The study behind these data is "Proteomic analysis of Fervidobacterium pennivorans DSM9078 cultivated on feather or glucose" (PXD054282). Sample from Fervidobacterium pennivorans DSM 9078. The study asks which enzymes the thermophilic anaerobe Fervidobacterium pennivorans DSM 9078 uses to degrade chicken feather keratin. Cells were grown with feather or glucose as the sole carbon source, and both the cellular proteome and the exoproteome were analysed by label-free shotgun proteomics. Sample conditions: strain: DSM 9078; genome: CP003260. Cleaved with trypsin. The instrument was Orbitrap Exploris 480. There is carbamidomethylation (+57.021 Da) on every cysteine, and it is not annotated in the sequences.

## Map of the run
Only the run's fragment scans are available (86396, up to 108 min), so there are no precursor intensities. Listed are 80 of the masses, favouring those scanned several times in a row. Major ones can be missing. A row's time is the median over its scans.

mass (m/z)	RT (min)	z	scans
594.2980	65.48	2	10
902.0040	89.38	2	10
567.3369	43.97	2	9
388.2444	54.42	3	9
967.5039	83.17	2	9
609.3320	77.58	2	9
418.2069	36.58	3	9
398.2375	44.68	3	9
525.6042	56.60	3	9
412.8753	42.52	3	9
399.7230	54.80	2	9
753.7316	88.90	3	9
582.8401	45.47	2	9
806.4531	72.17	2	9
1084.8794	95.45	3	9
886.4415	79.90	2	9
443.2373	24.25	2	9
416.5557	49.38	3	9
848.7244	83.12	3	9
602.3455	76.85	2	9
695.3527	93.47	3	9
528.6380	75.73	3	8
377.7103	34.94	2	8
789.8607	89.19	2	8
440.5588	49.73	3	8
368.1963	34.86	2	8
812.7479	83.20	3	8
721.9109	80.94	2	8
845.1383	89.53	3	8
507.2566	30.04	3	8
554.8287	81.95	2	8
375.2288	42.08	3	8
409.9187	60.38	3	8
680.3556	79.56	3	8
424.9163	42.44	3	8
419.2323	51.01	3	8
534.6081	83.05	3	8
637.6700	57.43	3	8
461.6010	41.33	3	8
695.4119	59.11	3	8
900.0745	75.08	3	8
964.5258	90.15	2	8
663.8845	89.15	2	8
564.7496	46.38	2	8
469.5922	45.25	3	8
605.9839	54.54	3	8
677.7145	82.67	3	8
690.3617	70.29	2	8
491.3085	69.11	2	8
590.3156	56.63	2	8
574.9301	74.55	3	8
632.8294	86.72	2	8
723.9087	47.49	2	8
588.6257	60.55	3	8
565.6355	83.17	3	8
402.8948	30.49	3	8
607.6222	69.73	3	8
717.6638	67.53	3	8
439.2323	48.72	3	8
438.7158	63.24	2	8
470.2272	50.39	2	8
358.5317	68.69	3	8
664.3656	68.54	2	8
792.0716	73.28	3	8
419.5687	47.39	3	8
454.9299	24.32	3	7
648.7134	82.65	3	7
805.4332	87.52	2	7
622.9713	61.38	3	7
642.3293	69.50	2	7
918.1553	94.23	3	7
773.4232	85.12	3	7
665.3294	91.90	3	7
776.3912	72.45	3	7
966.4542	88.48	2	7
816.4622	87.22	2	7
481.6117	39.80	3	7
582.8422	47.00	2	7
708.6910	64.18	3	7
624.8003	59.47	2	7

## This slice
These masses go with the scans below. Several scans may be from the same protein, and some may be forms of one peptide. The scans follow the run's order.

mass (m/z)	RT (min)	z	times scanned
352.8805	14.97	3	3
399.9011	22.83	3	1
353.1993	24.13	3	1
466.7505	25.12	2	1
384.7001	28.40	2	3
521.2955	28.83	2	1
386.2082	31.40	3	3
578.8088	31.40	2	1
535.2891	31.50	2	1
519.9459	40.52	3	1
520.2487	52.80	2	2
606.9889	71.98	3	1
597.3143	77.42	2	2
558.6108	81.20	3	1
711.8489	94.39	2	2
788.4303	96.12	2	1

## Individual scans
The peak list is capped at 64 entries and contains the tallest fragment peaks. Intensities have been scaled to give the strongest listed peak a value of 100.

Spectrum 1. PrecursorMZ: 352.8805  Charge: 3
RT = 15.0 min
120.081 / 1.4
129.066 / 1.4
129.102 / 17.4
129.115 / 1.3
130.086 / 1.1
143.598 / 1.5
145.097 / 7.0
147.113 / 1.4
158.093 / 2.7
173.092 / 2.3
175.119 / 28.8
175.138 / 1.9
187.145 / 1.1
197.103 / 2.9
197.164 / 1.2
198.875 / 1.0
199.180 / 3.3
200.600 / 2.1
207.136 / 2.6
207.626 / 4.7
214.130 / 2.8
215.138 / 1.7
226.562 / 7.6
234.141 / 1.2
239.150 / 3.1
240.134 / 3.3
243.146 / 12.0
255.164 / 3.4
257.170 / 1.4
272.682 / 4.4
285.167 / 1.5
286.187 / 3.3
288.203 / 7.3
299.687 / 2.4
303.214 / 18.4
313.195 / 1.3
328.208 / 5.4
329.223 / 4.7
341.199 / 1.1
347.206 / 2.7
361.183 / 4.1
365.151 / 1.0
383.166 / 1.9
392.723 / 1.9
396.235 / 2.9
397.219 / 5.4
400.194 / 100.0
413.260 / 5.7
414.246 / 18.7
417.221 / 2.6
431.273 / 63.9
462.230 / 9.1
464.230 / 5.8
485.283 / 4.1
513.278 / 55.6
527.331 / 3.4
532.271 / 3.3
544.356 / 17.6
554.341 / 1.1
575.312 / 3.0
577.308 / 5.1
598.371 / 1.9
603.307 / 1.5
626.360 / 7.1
Peak annotations: 175.119 is y(1) +R, 303.214 is y(2) +K, 431.273 is y(3) +Q, 544.356 is y(4) +I, 272.682 is y(4)++, 329.223 is y(5)++ +I, 214.130 is b(2) +GR, 285.167 is b(3) +A, 400.194 is b(4) +D, 200.600 is b(4)++, 513.278 is b(5) +I, 626.360 is b(6) +I, 158.093 is y(1)-NH3, 286.187 is y(2)-NH3, 143.598 is y(2)-NH3++, 413.260 is y(3)-H2O, 414.246 is y(3)-NH3, 207.626 is y(3)-NH3++, 527.331 is y(4)-NH3, 197.103 is b(2)-NH3, 383.166 is b(4)-NH3, 257.170 is a(3), 485.283 is a(5), 347.206 is parent-NH3+++, 129.115 is imm(R)
Putative peptide: GRADIIQKR
Confidence: 0.99

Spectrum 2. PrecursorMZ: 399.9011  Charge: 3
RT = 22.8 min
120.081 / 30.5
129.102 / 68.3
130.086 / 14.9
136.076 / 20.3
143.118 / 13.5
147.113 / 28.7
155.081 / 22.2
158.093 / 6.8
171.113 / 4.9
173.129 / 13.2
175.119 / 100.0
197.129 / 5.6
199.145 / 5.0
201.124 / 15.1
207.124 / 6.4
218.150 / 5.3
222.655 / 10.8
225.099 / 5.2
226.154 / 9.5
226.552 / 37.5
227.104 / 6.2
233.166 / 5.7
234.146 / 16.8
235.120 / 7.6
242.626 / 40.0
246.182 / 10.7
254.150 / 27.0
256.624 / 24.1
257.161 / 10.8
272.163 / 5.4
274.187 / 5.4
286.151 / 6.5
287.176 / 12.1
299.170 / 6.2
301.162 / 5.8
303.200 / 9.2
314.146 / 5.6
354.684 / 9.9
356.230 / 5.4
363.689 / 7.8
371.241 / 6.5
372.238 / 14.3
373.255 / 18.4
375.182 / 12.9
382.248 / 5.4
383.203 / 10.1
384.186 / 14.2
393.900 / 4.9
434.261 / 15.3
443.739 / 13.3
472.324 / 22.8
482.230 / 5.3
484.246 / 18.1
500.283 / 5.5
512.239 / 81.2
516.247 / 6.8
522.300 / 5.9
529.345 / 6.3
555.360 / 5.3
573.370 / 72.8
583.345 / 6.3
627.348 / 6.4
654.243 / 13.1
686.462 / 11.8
Peak annotations: 175.119 is y(1) +R, 274.187 is y(2) +V, 373.255 is y(3) +V, 472.324 is y(4) +V, 573.370 is y(5) +T, 686.462 is y(6) +I, 375.182 is b(3) +RMS, 512.239 is b(4) +H, 256.624 is b(4)++, 363.689 is b(6)++ +IT, 158.093 is y(1)-NH3, 257.161 is y(2)-NH3, 356.230 is y(3)-NH3, 555.360 is y(5)-H2O, 354.684 is b(6)-H2O++, 484.246 is a(4), 393.900 is parent-H2O+++
Putative peptide: RMSHITVVVR
Confidence: 0.99

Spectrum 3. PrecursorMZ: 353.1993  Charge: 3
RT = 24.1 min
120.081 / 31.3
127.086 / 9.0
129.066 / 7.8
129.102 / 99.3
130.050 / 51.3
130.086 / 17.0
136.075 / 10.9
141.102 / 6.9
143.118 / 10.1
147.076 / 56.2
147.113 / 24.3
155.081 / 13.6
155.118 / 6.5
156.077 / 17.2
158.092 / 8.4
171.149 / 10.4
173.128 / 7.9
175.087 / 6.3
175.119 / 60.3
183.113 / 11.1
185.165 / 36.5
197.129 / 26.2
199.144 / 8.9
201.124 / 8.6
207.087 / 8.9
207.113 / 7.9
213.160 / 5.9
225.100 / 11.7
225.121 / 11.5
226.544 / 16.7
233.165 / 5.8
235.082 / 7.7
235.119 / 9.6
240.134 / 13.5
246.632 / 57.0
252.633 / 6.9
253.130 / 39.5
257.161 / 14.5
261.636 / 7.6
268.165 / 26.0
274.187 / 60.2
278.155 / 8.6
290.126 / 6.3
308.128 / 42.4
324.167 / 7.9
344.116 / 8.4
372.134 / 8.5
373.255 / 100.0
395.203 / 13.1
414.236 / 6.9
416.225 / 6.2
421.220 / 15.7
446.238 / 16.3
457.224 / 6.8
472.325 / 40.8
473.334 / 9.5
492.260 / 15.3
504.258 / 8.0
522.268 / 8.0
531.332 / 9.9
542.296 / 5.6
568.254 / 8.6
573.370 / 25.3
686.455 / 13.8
Compared with scan 2, the neutral mass is about 140.11 Da lighter. Recurring here: that scan's y(1), y(2), y(3), y(4), y(5) and y(6). Moved by the same mass: scan 2's b(4) to 372.134 (b(3) here).
Peak annotations: 175.119 is y(1) +R, 274.187 is y(2) +V, 373.255 is y(3) +V, 472.325 is y(4) +V, 573.370 is y(5) +T, 686.455 is y(6) +I, 372.134 is b(3) +M[Oxidation]SH, 158.092 is y(1)-NH3, 257.161 is y(2)-NH3, 421.220 is b(4)-CH4SO, 522.268 is b(5)-CH4SO, 568.254 is b(5)-H2O
Putative peptide: M[Oxidation]SHITVVVR
Confidence: 0.99

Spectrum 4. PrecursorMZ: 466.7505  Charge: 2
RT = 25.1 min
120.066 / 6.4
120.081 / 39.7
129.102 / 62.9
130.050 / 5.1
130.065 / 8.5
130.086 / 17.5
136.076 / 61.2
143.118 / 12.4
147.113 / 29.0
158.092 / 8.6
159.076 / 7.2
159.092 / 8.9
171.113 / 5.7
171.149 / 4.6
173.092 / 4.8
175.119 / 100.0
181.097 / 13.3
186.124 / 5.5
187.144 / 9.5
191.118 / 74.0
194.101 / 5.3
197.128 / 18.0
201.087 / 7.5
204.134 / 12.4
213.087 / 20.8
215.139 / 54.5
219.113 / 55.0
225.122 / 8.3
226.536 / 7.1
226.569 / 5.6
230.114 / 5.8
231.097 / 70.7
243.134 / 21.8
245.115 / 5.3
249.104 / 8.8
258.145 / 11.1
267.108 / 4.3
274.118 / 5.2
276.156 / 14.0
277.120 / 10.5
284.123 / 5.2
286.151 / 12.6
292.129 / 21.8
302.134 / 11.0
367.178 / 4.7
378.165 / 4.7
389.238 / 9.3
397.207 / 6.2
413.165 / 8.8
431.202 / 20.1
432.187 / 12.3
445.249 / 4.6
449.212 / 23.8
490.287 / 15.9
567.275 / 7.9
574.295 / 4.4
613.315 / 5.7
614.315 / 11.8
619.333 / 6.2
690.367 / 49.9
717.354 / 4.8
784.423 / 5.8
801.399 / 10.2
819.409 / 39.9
Peak annotations: 147.113 is y(1) +K, 276.156 is y(2) +E, 389.238 is y(3) +L, 490.287 is y(4) +T, 619.333 is y(5) +E, 690.367 is y(6) +A, 819.409 is y(7) +E, 243.134 is b(2) +IE, 129.102 is y(1)-H2O, 130.086 is y(1)-NH3, 258.145 is y(2)-H2O, 801.399 is y(7)-H2O, 225.122 is b(2)-H2O, 215.139 is a(2), 284.123 is int(AET-H2O), 302.134 is int(AET)
Putative peptide: IEAETLEK
Confidence: 0.99

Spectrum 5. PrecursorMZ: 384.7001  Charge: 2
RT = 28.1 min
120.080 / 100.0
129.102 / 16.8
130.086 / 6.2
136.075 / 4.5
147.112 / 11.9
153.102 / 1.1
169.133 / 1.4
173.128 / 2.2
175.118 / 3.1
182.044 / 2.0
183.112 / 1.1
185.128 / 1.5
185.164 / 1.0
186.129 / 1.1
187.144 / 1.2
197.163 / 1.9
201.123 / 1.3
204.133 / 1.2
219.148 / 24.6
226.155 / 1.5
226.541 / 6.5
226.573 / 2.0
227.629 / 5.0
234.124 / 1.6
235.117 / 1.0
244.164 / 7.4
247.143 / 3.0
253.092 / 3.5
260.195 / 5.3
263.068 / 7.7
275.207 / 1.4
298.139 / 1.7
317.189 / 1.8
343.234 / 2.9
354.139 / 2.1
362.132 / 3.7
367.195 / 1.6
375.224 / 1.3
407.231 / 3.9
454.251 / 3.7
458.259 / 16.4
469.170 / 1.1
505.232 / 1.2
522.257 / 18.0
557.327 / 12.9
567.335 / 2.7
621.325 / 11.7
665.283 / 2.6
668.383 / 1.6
Peak annotations: no ion series assigned
Putative peptide: none found

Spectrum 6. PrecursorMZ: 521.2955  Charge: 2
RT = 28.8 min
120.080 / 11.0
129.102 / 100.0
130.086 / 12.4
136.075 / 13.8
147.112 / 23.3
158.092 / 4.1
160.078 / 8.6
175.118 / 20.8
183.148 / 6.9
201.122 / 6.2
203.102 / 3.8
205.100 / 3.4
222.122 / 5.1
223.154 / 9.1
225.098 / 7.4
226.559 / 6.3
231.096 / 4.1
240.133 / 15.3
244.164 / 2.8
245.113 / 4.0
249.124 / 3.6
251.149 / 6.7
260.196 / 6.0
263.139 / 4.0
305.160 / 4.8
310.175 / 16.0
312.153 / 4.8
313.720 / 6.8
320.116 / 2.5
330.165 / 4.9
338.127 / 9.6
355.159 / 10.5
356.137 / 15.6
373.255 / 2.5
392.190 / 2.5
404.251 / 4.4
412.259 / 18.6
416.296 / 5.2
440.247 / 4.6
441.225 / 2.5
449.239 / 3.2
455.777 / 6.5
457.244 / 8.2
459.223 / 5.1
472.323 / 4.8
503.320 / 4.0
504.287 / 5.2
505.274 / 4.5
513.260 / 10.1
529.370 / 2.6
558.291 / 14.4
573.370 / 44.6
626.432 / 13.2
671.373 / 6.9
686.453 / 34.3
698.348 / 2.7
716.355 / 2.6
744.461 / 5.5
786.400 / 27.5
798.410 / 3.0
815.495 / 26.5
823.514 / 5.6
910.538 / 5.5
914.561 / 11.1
Against scan 3, the neutral mass is about 16.00 Da lighter. The peaks in common include scan 3's y(1), y(3), y(4), y(5) and y(6). Moved by the same mass: scan 3's b(3) to 356.137.
Peak annotations: 175.118 is y(1) +R, 373.255 is y(3) +VV, 472.323 is y(4) +V, 573.370 is y(5) +T, 686.453 is y(6) +I, 823.514 is y(7) +H, 412.259 is y(7)++, 910.538 is y(8) +S, 455.777 is y(8)++, 356.137 is b(3) +MSH, 158.092 is y(1)-NH3, 338.127 is b(3)-H2O
Putative peptide: MSHITVVVR
Confidence: 0.99

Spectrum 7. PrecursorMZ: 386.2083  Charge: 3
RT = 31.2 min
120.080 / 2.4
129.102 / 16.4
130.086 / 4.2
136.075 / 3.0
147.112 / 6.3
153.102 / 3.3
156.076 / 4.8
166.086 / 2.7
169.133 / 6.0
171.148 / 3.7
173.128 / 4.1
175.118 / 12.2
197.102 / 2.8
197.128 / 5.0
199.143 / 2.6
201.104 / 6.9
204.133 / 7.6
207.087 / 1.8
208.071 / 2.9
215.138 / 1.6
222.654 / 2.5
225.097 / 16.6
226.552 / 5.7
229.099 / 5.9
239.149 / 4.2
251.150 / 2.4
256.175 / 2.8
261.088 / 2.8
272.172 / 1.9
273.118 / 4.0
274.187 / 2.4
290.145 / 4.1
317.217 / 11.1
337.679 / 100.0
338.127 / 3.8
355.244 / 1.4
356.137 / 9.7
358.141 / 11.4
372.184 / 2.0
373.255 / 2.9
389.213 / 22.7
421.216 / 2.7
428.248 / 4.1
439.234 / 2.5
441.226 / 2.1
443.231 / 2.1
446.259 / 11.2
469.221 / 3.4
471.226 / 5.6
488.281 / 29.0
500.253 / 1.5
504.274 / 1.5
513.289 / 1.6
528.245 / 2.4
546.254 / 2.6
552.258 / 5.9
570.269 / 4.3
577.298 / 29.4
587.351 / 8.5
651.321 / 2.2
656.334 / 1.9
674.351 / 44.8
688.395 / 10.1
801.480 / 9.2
Against scan 6, the neutral mass is about 115.03 Da heavier. Recurring here: that scan's b(3). Shifted by that mass: that scan's y(1) to 290.145 (y(2) here), y(3) to 488.281 (y(4) here), y(4) to 587.351 (y(5) here), y(5) to 688.395 (y(6) here), y(6) to 801.480 (y(7) here).
Peak annotations: 290.145 is y(2) +RD, 389.213 is y(3) +V, 488.281 is y(4) +V, 587.351 is y(5) +V, 688.395 is y(6) +T, 801.480 is y(7) +I, 513.289 is y(9)++ +SH, 356.137 is b(3) +MSH, 469.221 is b(4) +I, 570.269 is b(5) +T, 273.118 is y(2)-NH3, 372.184 is y(3)-NH3, 338.127 is b(3)-H2O, 552.258 is b(5)-H2O, 651.321 is b(6)-H2O, 441.226 is a(4), 355.244 is int(VVR)
Putative peptide: MSHITVVVRD
Confidence: 0.99

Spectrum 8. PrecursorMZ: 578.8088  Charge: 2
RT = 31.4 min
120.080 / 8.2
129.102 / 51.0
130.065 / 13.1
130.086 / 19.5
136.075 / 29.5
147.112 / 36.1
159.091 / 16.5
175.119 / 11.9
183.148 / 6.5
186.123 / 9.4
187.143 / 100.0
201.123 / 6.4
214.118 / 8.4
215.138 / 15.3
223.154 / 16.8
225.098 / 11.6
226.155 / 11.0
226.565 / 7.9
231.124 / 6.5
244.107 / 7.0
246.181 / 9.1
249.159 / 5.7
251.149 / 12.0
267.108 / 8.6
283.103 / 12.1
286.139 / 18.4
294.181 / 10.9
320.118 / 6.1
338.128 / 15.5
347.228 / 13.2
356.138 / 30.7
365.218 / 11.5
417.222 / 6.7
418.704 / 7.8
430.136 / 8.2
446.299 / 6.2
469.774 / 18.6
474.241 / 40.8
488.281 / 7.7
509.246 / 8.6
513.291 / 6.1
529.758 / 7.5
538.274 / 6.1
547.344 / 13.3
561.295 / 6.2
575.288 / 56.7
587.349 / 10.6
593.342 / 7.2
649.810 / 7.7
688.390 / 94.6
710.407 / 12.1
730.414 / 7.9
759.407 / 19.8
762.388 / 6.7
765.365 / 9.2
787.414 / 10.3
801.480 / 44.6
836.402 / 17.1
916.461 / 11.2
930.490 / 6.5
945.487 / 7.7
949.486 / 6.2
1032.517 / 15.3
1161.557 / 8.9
The same neutral mass as scan 7, in a different charge state and at about the same time. The peaks in common include scan 7's b(3), y(4), y(5), y(6), y(7) and y(9)++.
Peak annotations: 488.281 is y(4), 587.349 is y(5) +V, 294.181 is y(5)++, 688.390 is y(6) +T, 801.480 is y(7) +I, 469.774 is y(8)++ +H, 513.291 is y(9)++ +S, 356.138 is b(3) +MSH, 338.128 is b(3)-H2O
Putative peptide: MSHITVVVRD
Confidence: 0.99

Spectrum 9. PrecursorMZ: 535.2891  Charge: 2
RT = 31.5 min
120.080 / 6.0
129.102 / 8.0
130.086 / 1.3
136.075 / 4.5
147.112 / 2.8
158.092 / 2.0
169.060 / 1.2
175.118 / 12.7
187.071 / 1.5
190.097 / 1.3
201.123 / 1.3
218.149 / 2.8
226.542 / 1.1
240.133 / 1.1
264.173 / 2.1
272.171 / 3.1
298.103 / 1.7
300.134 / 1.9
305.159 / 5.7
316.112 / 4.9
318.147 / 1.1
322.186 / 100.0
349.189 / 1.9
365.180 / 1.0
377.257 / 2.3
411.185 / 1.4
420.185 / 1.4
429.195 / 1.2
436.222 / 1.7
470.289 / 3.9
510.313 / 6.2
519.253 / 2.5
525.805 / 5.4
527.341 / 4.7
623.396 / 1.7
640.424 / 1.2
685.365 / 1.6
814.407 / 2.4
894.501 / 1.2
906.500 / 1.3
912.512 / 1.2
Peak annotations: 147.112 is y(1) +K, 906.500 is y(8), 129.102 is y(1)-H2O, 130.086 is y(1)-NH3, 120.080 is imm(F), 136.075 is imm(Y)
Putative peptide: YGFQLEGKK
Confidence: 0.90

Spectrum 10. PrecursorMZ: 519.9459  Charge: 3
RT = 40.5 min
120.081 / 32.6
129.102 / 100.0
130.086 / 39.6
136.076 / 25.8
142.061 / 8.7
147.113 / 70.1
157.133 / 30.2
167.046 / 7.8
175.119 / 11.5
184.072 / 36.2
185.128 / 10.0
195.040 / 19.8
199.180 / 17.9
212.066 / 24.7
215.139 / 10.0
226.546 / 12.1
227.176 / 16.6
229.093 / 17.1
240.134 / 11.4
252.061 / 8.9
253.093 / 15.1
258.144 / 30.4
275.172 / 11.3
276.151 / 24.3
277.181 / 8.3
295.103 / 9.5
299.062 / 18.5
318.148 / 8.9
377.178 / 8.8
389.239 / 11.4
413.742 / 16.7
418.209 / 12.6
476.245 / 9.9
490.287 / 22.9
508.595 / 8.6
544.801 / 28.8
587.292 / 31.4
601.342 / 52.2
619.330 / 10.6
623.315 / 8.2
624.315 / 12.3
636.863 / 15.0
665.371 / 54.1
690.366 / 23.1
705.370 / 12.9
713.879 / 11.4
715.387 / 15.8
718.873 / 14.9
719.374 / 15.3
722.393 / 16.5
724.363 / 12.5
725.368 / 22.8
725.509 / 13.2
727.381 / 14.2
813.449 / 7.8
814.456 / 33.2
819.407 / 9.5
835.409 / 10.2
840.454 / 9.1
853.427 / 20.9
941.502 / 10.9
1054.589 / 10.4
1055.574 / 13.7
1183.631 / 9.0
Compared with scan 4, the neutral mass is about 625.33 Da heavier. Recurring here: scan 4's y(1), y(3), y(4), y(5), y(6) and y(7).
Peak annotations: 147.113 is y(1) +K, 389.239 is y(3) +LE, 490.287 is y(4) +T, 619.330 is y(5) +E, 690.366 is y(6) +A, 819.407 is y(7) +E, 544.801 is y(9)++ +RI, 601.342 is y(10)++ +I, 636.863 is y(11)++ +A, 665.371 is y(12)++ +G, 722.393 is y(13)++ +N, 229.093 is b(2) +NN, 129.102 is y(1)-H2O, 130.086 is y(1)-NH3, 258.144 is y(2)-H2O, 713.879 is y(13)-NH3++, 212.066 is b(2)-NH3
Putative peptide: NNGAIRIEAETLEK
Confidence: 0.99

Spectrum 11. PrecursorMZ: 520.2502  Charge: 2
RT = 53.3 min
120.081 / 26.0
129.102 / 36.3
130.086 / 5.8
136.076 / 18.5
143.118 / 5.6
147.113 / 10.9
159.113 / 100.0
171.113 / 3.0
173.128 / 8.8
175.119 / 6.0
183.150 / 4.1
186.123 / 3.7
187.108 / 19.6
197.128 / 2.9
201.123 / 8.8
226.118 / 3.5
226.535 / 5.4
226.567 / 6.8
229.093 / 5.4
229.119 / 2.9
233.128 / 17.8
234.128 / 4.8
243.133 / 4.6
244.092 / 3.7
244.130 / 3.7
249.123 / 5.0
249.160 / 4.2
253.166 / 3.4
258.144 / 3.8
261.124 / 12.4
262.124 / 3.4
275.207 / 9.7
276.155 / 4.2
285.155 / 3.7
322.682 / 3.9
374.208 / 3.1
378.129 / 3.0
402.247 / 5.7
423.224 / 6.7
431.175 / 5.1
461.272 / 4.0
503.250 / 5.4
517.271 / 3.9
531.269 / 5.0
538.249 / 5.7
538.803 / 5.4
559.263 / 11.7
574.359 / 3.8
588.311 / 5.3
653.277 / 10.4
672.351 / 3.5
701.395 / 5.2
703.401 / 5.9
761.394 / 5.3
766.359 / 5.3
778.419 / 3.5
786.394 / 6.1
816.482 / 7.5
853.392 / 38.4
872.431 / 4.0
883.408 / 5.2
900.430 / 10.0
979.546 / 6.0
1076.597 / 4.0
Peak annotations: 147.113 is y(1) +K, 276.155 is y(2) +E, 423.224 is y(3) +F, 538.249 is y(4) +D, 653.277 is y(5) +D, 766.359 is y(6) +L, 853.392 is y(7) +S, 187.108 is b(2) +SV, 129.102 is y(1)-H2O, 130.086 is y(1)-NH3, 258.144 is y(2)-H2O, 159.113 is a(2), 173.128 is int(SL-CO), 201.123 is int(SL), 229.119 is int(LD), 378.129 is int(DDF), 431.175 is int(SLDD), 120.081 is imm(F)
Putative peptide: SVSLDDFEK
Confidence: 0.99

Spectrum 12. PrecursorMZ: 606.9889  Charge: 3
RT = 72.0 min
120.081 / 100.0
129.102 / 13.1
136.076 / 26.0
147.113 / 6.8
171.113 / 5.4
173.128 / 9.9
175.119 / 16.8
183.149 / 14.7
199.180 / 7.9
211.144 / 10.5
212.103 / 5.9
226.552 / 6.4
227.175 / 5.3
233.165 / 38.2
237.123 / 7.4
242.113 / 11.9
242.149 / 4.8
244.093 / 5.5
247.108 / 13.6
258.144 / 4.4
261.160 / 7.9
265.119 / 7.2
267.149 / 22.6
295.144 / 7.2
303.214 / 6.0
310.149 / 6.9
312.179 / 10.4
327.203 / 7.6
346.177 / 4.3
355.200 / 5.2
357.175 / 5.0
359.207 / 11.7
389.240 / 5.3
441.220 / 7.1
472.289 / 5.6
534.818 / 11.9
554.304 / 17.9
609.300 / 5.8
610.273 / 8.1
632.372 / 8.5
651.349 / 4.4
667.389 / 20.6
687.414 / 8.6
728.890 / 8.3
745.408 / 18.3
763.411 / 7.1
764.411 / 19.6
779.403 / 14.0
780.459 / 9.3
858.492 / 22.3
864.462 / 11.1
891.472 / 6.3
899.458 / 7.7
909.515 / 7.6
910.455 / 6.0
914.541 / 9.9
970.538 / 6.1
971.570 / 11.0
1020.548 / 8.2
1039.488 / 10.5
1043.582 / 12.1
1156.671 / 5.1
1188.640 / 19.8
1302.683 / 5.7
Peak annotations: 175.119 is y(1) +R, 312.179 is y(2) +H, 441.220 is y(3) +E, 554.304 is y(4) +L, 667.389 is y(5) +I, 909.515 is y(7) +EI, 310.149 is b(3) +TAH, 609.300 is b(6) +VAE, 779.403 is b(8) +LG, 1039.488 is b(10) +ME
Putative peptide: TAHVAELGMEIILEHR
Confidence: 0.99
Further peaks fit a co-eluting peptide: SGPLINEILEK (2+), giving 147.113 is y(1), 242.113 is b(3), 355.200 is b(4), 389.240 is y(3), 745.408 is y(6), 858.492 is y(7), 971.570 is y(8)

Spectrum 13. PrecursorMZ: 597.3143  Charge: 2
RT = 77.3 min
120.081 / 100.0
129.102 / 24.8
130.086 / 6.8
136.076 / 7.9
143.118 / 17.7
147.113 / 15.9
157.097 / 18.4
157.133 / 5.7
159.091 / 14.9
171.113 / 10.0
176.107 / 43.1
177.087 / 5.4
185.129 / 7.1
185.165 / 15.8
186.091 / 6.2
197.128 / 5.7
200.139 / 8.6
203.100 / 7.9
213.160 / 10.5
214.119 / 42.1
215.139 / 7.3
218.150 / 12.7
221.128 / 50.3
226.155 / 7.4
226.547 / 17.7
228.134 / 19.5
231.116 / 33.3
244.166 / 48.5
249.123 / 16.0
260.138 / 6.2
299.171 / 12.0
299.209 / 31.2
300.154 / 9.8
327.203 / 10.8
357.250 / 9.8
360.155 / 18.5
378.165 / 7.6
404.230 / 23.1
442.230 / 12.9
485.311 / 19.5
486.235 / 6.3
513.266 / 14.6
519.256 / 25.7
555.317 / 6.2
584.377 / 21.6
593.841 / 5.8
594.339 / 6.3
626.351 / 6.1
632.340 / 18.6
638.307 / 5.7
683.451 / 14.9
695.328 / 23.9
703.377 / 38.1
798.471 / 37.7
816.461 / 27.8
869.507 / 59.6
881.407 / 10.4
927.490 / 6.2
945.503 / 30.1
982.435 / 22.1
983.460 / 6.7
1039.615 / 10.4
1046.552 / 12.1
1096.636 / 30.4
Peak annotations: 147.113 is y(1) +K, 218.150 is y(2) +A, 404.230 is y(3) +W, 519.256 is y(4) +D, 632.340 is y(5) +I, 703.377 is y(6) +A, 816.461 is y(7) +L, 945.503 is y(8) +E, 1046.552 is y(9) +T, 249.123 is b(2) +FT, 378.165 is b(3) +E, 129.102 is y(1)-H2O, 130.086 is y(1)-NH3, 200.139 is y(2)-H2O, 927.490 is y(8)-H2O, 231.116 is b(2)-H2O, 360.155 is b(3)-H2O, 221.128 is a(2), 300.154 is int(AID), 486.235 is int(AIDW), 120.081 is imm(F), 159.091 is imm(W)
Putative peptide: FTELAIDWAK
Confidence: 0.65
Alternative assignments: FTEIAIDWAK (confidence 0.30)
I/L variants: identical fragment masses.

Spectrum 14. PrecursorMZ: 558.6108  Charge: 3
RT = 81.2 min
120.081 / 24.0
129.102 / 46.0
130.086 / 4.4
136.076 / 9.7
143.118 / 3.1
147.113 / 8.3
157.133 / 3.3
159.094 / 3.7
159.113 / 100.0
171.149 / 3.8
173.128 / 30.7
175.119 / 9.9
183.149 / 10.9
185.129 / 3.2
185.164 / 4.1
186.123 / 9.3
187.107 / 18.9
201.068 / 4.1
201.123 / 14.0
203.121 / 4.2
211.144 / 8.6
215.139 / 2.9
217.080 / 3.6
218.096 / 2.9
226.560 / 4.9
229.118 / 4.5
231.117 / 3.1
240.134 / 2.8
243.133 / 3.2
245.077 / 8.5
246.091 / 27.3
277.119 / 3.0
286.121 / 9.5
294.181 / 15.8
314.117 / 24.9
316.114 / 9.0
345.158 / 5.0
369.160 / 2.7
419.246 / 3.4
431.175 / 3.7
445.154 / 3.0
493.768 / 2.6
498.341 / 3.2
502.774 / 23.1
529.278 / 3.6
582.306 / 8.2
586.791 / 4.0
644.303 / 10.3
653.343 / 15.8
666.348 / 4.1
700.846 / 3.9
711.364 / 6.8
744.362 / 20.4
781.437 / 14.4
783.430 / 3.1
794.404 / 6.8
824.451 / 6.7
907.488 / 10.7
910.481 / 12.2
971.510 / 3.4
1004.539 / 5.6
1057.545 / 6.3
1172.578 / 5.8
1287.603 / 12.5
Against scan 11, this peptide measures about 634.32 Da heavier. Shared peaks include scan 11's b(2). Moved by the same mass: that scan's y(1) to 781.437 (y(6) here), y(2) to 910.481 (y(7) here), y(3) to 1057.545 (y(8) here), y(4) to 1172.578 (y(9) here), y(5) to 1287.603 (y(10) here).
Peak annotations: 175.119 is y(1) +R, 419.246 is y(3) +LM, 582.306 is y(4) +Y, 653.343 is y(5) +A, 781.437 is y(6) +K, 910.481 is y(7) +E, 1057.545 is y(8) +F, 529.278 is y(8)++, 1172.578 is y(9) +D, 586.791 is y(9)++, 1287.603 is y(10) +D, 644.303 is y(10)++, 700.846 is y(11)++ +L, 744.362 is y(12)++ +S, 187.107 is b(2) +SV, 159.113 is a(2), 173.128 is int(SL-CO), 201.123 is int(SL), 229.118 is int(LD), 277.119 is int(FE), 431.175 is int(SLDD), 120.081 is imm(F), 136.076 is imm(Y)
Putative peptide: SVSLDDFEKAYLMR
Confidence: 0.99

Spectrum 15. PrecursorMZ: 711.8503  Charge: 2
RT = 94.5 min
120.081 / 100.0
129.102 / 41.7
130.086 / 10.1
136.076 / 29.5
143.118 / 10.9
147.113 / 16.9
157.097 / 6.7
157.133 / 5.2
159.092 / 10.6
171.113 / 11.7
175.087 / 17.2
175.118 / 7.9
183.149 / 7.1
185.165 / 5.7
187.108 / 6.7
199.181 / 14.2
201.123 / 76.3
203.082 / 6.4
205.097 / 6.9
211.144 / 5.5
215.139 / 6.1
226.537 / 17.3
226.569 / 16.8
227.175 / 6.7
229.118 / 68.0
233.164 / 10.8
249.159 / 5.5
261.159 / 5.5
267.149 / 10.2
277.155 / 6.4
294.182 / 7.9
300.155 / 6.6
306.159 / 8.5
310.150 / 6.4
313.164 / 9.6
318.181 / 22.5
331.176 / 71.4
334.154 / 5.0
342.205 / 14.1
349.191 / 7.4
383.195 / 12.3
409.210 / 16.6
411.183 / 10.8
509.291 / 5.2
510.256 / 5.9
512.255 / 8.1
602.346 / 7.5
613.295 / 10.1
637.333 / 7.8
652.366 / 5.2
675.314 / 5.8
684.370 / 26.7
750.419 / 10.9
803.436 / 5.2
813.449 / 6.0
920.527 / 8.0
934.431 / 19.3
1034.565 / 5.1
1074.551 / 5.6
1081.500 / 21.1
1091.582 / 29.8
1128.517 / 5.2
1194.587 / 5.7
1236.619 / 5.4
Peak annotations: no ion series assigned
Putative peptide: unknown

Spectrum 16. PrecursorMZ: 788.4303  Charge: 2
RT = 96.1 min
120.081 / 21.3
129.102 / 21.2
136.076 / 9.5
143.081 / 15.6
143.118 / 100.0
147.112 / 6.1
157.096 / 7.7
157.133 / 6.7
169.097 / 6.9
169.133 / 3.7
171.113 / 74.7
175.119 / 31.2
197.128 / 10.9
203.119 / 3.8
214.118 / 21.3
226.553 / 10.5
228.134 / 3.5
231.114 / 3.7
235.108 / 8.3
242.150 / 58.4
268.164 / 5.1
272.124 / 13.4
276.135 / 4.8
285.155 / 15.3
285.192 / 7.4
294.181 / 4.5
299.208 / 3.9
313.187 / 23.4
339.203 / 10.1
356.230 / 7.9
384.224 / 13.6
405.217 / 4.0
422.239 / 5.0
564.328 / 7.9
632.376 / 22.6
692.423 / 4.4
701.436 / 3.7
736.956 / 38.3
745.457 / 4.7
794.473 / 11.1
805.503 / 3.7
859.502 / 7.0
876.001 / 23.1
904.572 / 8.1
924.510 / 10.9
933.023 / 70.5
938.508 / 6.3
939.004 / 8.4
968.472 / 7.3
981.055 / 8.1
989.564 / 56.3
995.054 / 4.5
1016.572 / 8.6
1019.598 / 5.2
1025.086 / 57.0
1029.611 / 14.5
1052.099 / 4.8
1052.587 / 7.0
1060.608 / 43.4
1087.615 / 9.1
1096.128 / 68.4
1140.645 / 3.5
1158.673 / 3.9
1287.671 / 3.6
Peak annotations: 147.112 is y(1) +K, 294.181 is y(2) +F, 422.239 is y(3) +Q, 632.376 is y(5) +PI, 745.457 is y(6) +L, 859.502 is y(7) +N, 1029.611 is y(9) +GL, 157.096 is b(2) +GV, 272.124 is b(3) +D, 405.217 is y(3)-NH3, 1140.645 is y(10)-NH3, 129.102 is a(2), 120.081 is imm(F)
Putative peptide: GVDFQGLNLPIQFK
Confidence: 0.90

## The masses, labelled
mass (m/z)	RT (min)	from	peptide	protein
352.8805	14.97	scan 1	GRADIIQKR	rplV
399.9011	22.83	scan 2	RMSHITVVVR	rplV
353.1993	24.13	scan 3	M[Oxidation]SHITVVVR	rplV
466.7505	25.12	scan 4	IEAETLEK	Acetyltransferase, ribosomal protein N-acetylase (H9UAG7)
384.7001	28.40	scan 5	unlabelled	-
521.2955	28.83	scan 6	MSHITVVVR	rplV
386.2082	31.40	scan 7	MSHITVVVRD	rplV
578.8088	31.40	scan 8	MSHITVVVRD	rplV
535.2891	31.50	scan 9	YGFQLEGKK	Acetyltransferase, ribosomal protein N-acetylase (H9UAG7)
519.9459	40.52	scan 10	NNGAIRIEAETLEK	Acetyltransferase, ribosomal protein N-acetylase (H9UAG7)
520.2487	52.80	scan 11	SVSLDDFEK	Acetyltransferase, ribosomal protein N-acetylase (H9UAG7)
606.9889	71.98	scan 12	TAHVAELGMEIILEHR	Acetyltransferase, ribosomal protein N-acetylase (H9UAG7)
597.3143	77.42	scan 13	FTELAIDWAK (I or L uncertain)	Acetyltransferase, ribosomal protein N-acetylase (H9UAG7)
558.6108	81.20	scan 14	SVSLDDFEKAYLMR	Acetyltransferase, ribosomal protein N-acetylase (H9UAG7)
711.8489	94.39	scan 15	unlabelled	-
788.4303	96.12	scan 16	GVDFQGLNLPIQFK	Acetyltransferase, ribosomal protein N-acetylase (H9UAG7)

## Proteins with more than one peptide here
- Scans 1, 2, 3, 6, 7 and 8: 4 peptides of Large ribosomal subunit protein uL22 (rplV, H9UD92). These scans cover residues 119-137 of its 149 residues.
- Scans 4, 9, 10, 11, 12, 13, 14 and 16: 8 peptides of Acetyltransferase, ribosomal protein N-acetylase (Ferpe_0370, H9UAG7). These scans cover residues 2-15, 21-34, 95-110, 118-141 and 152-160 of its 192 residues.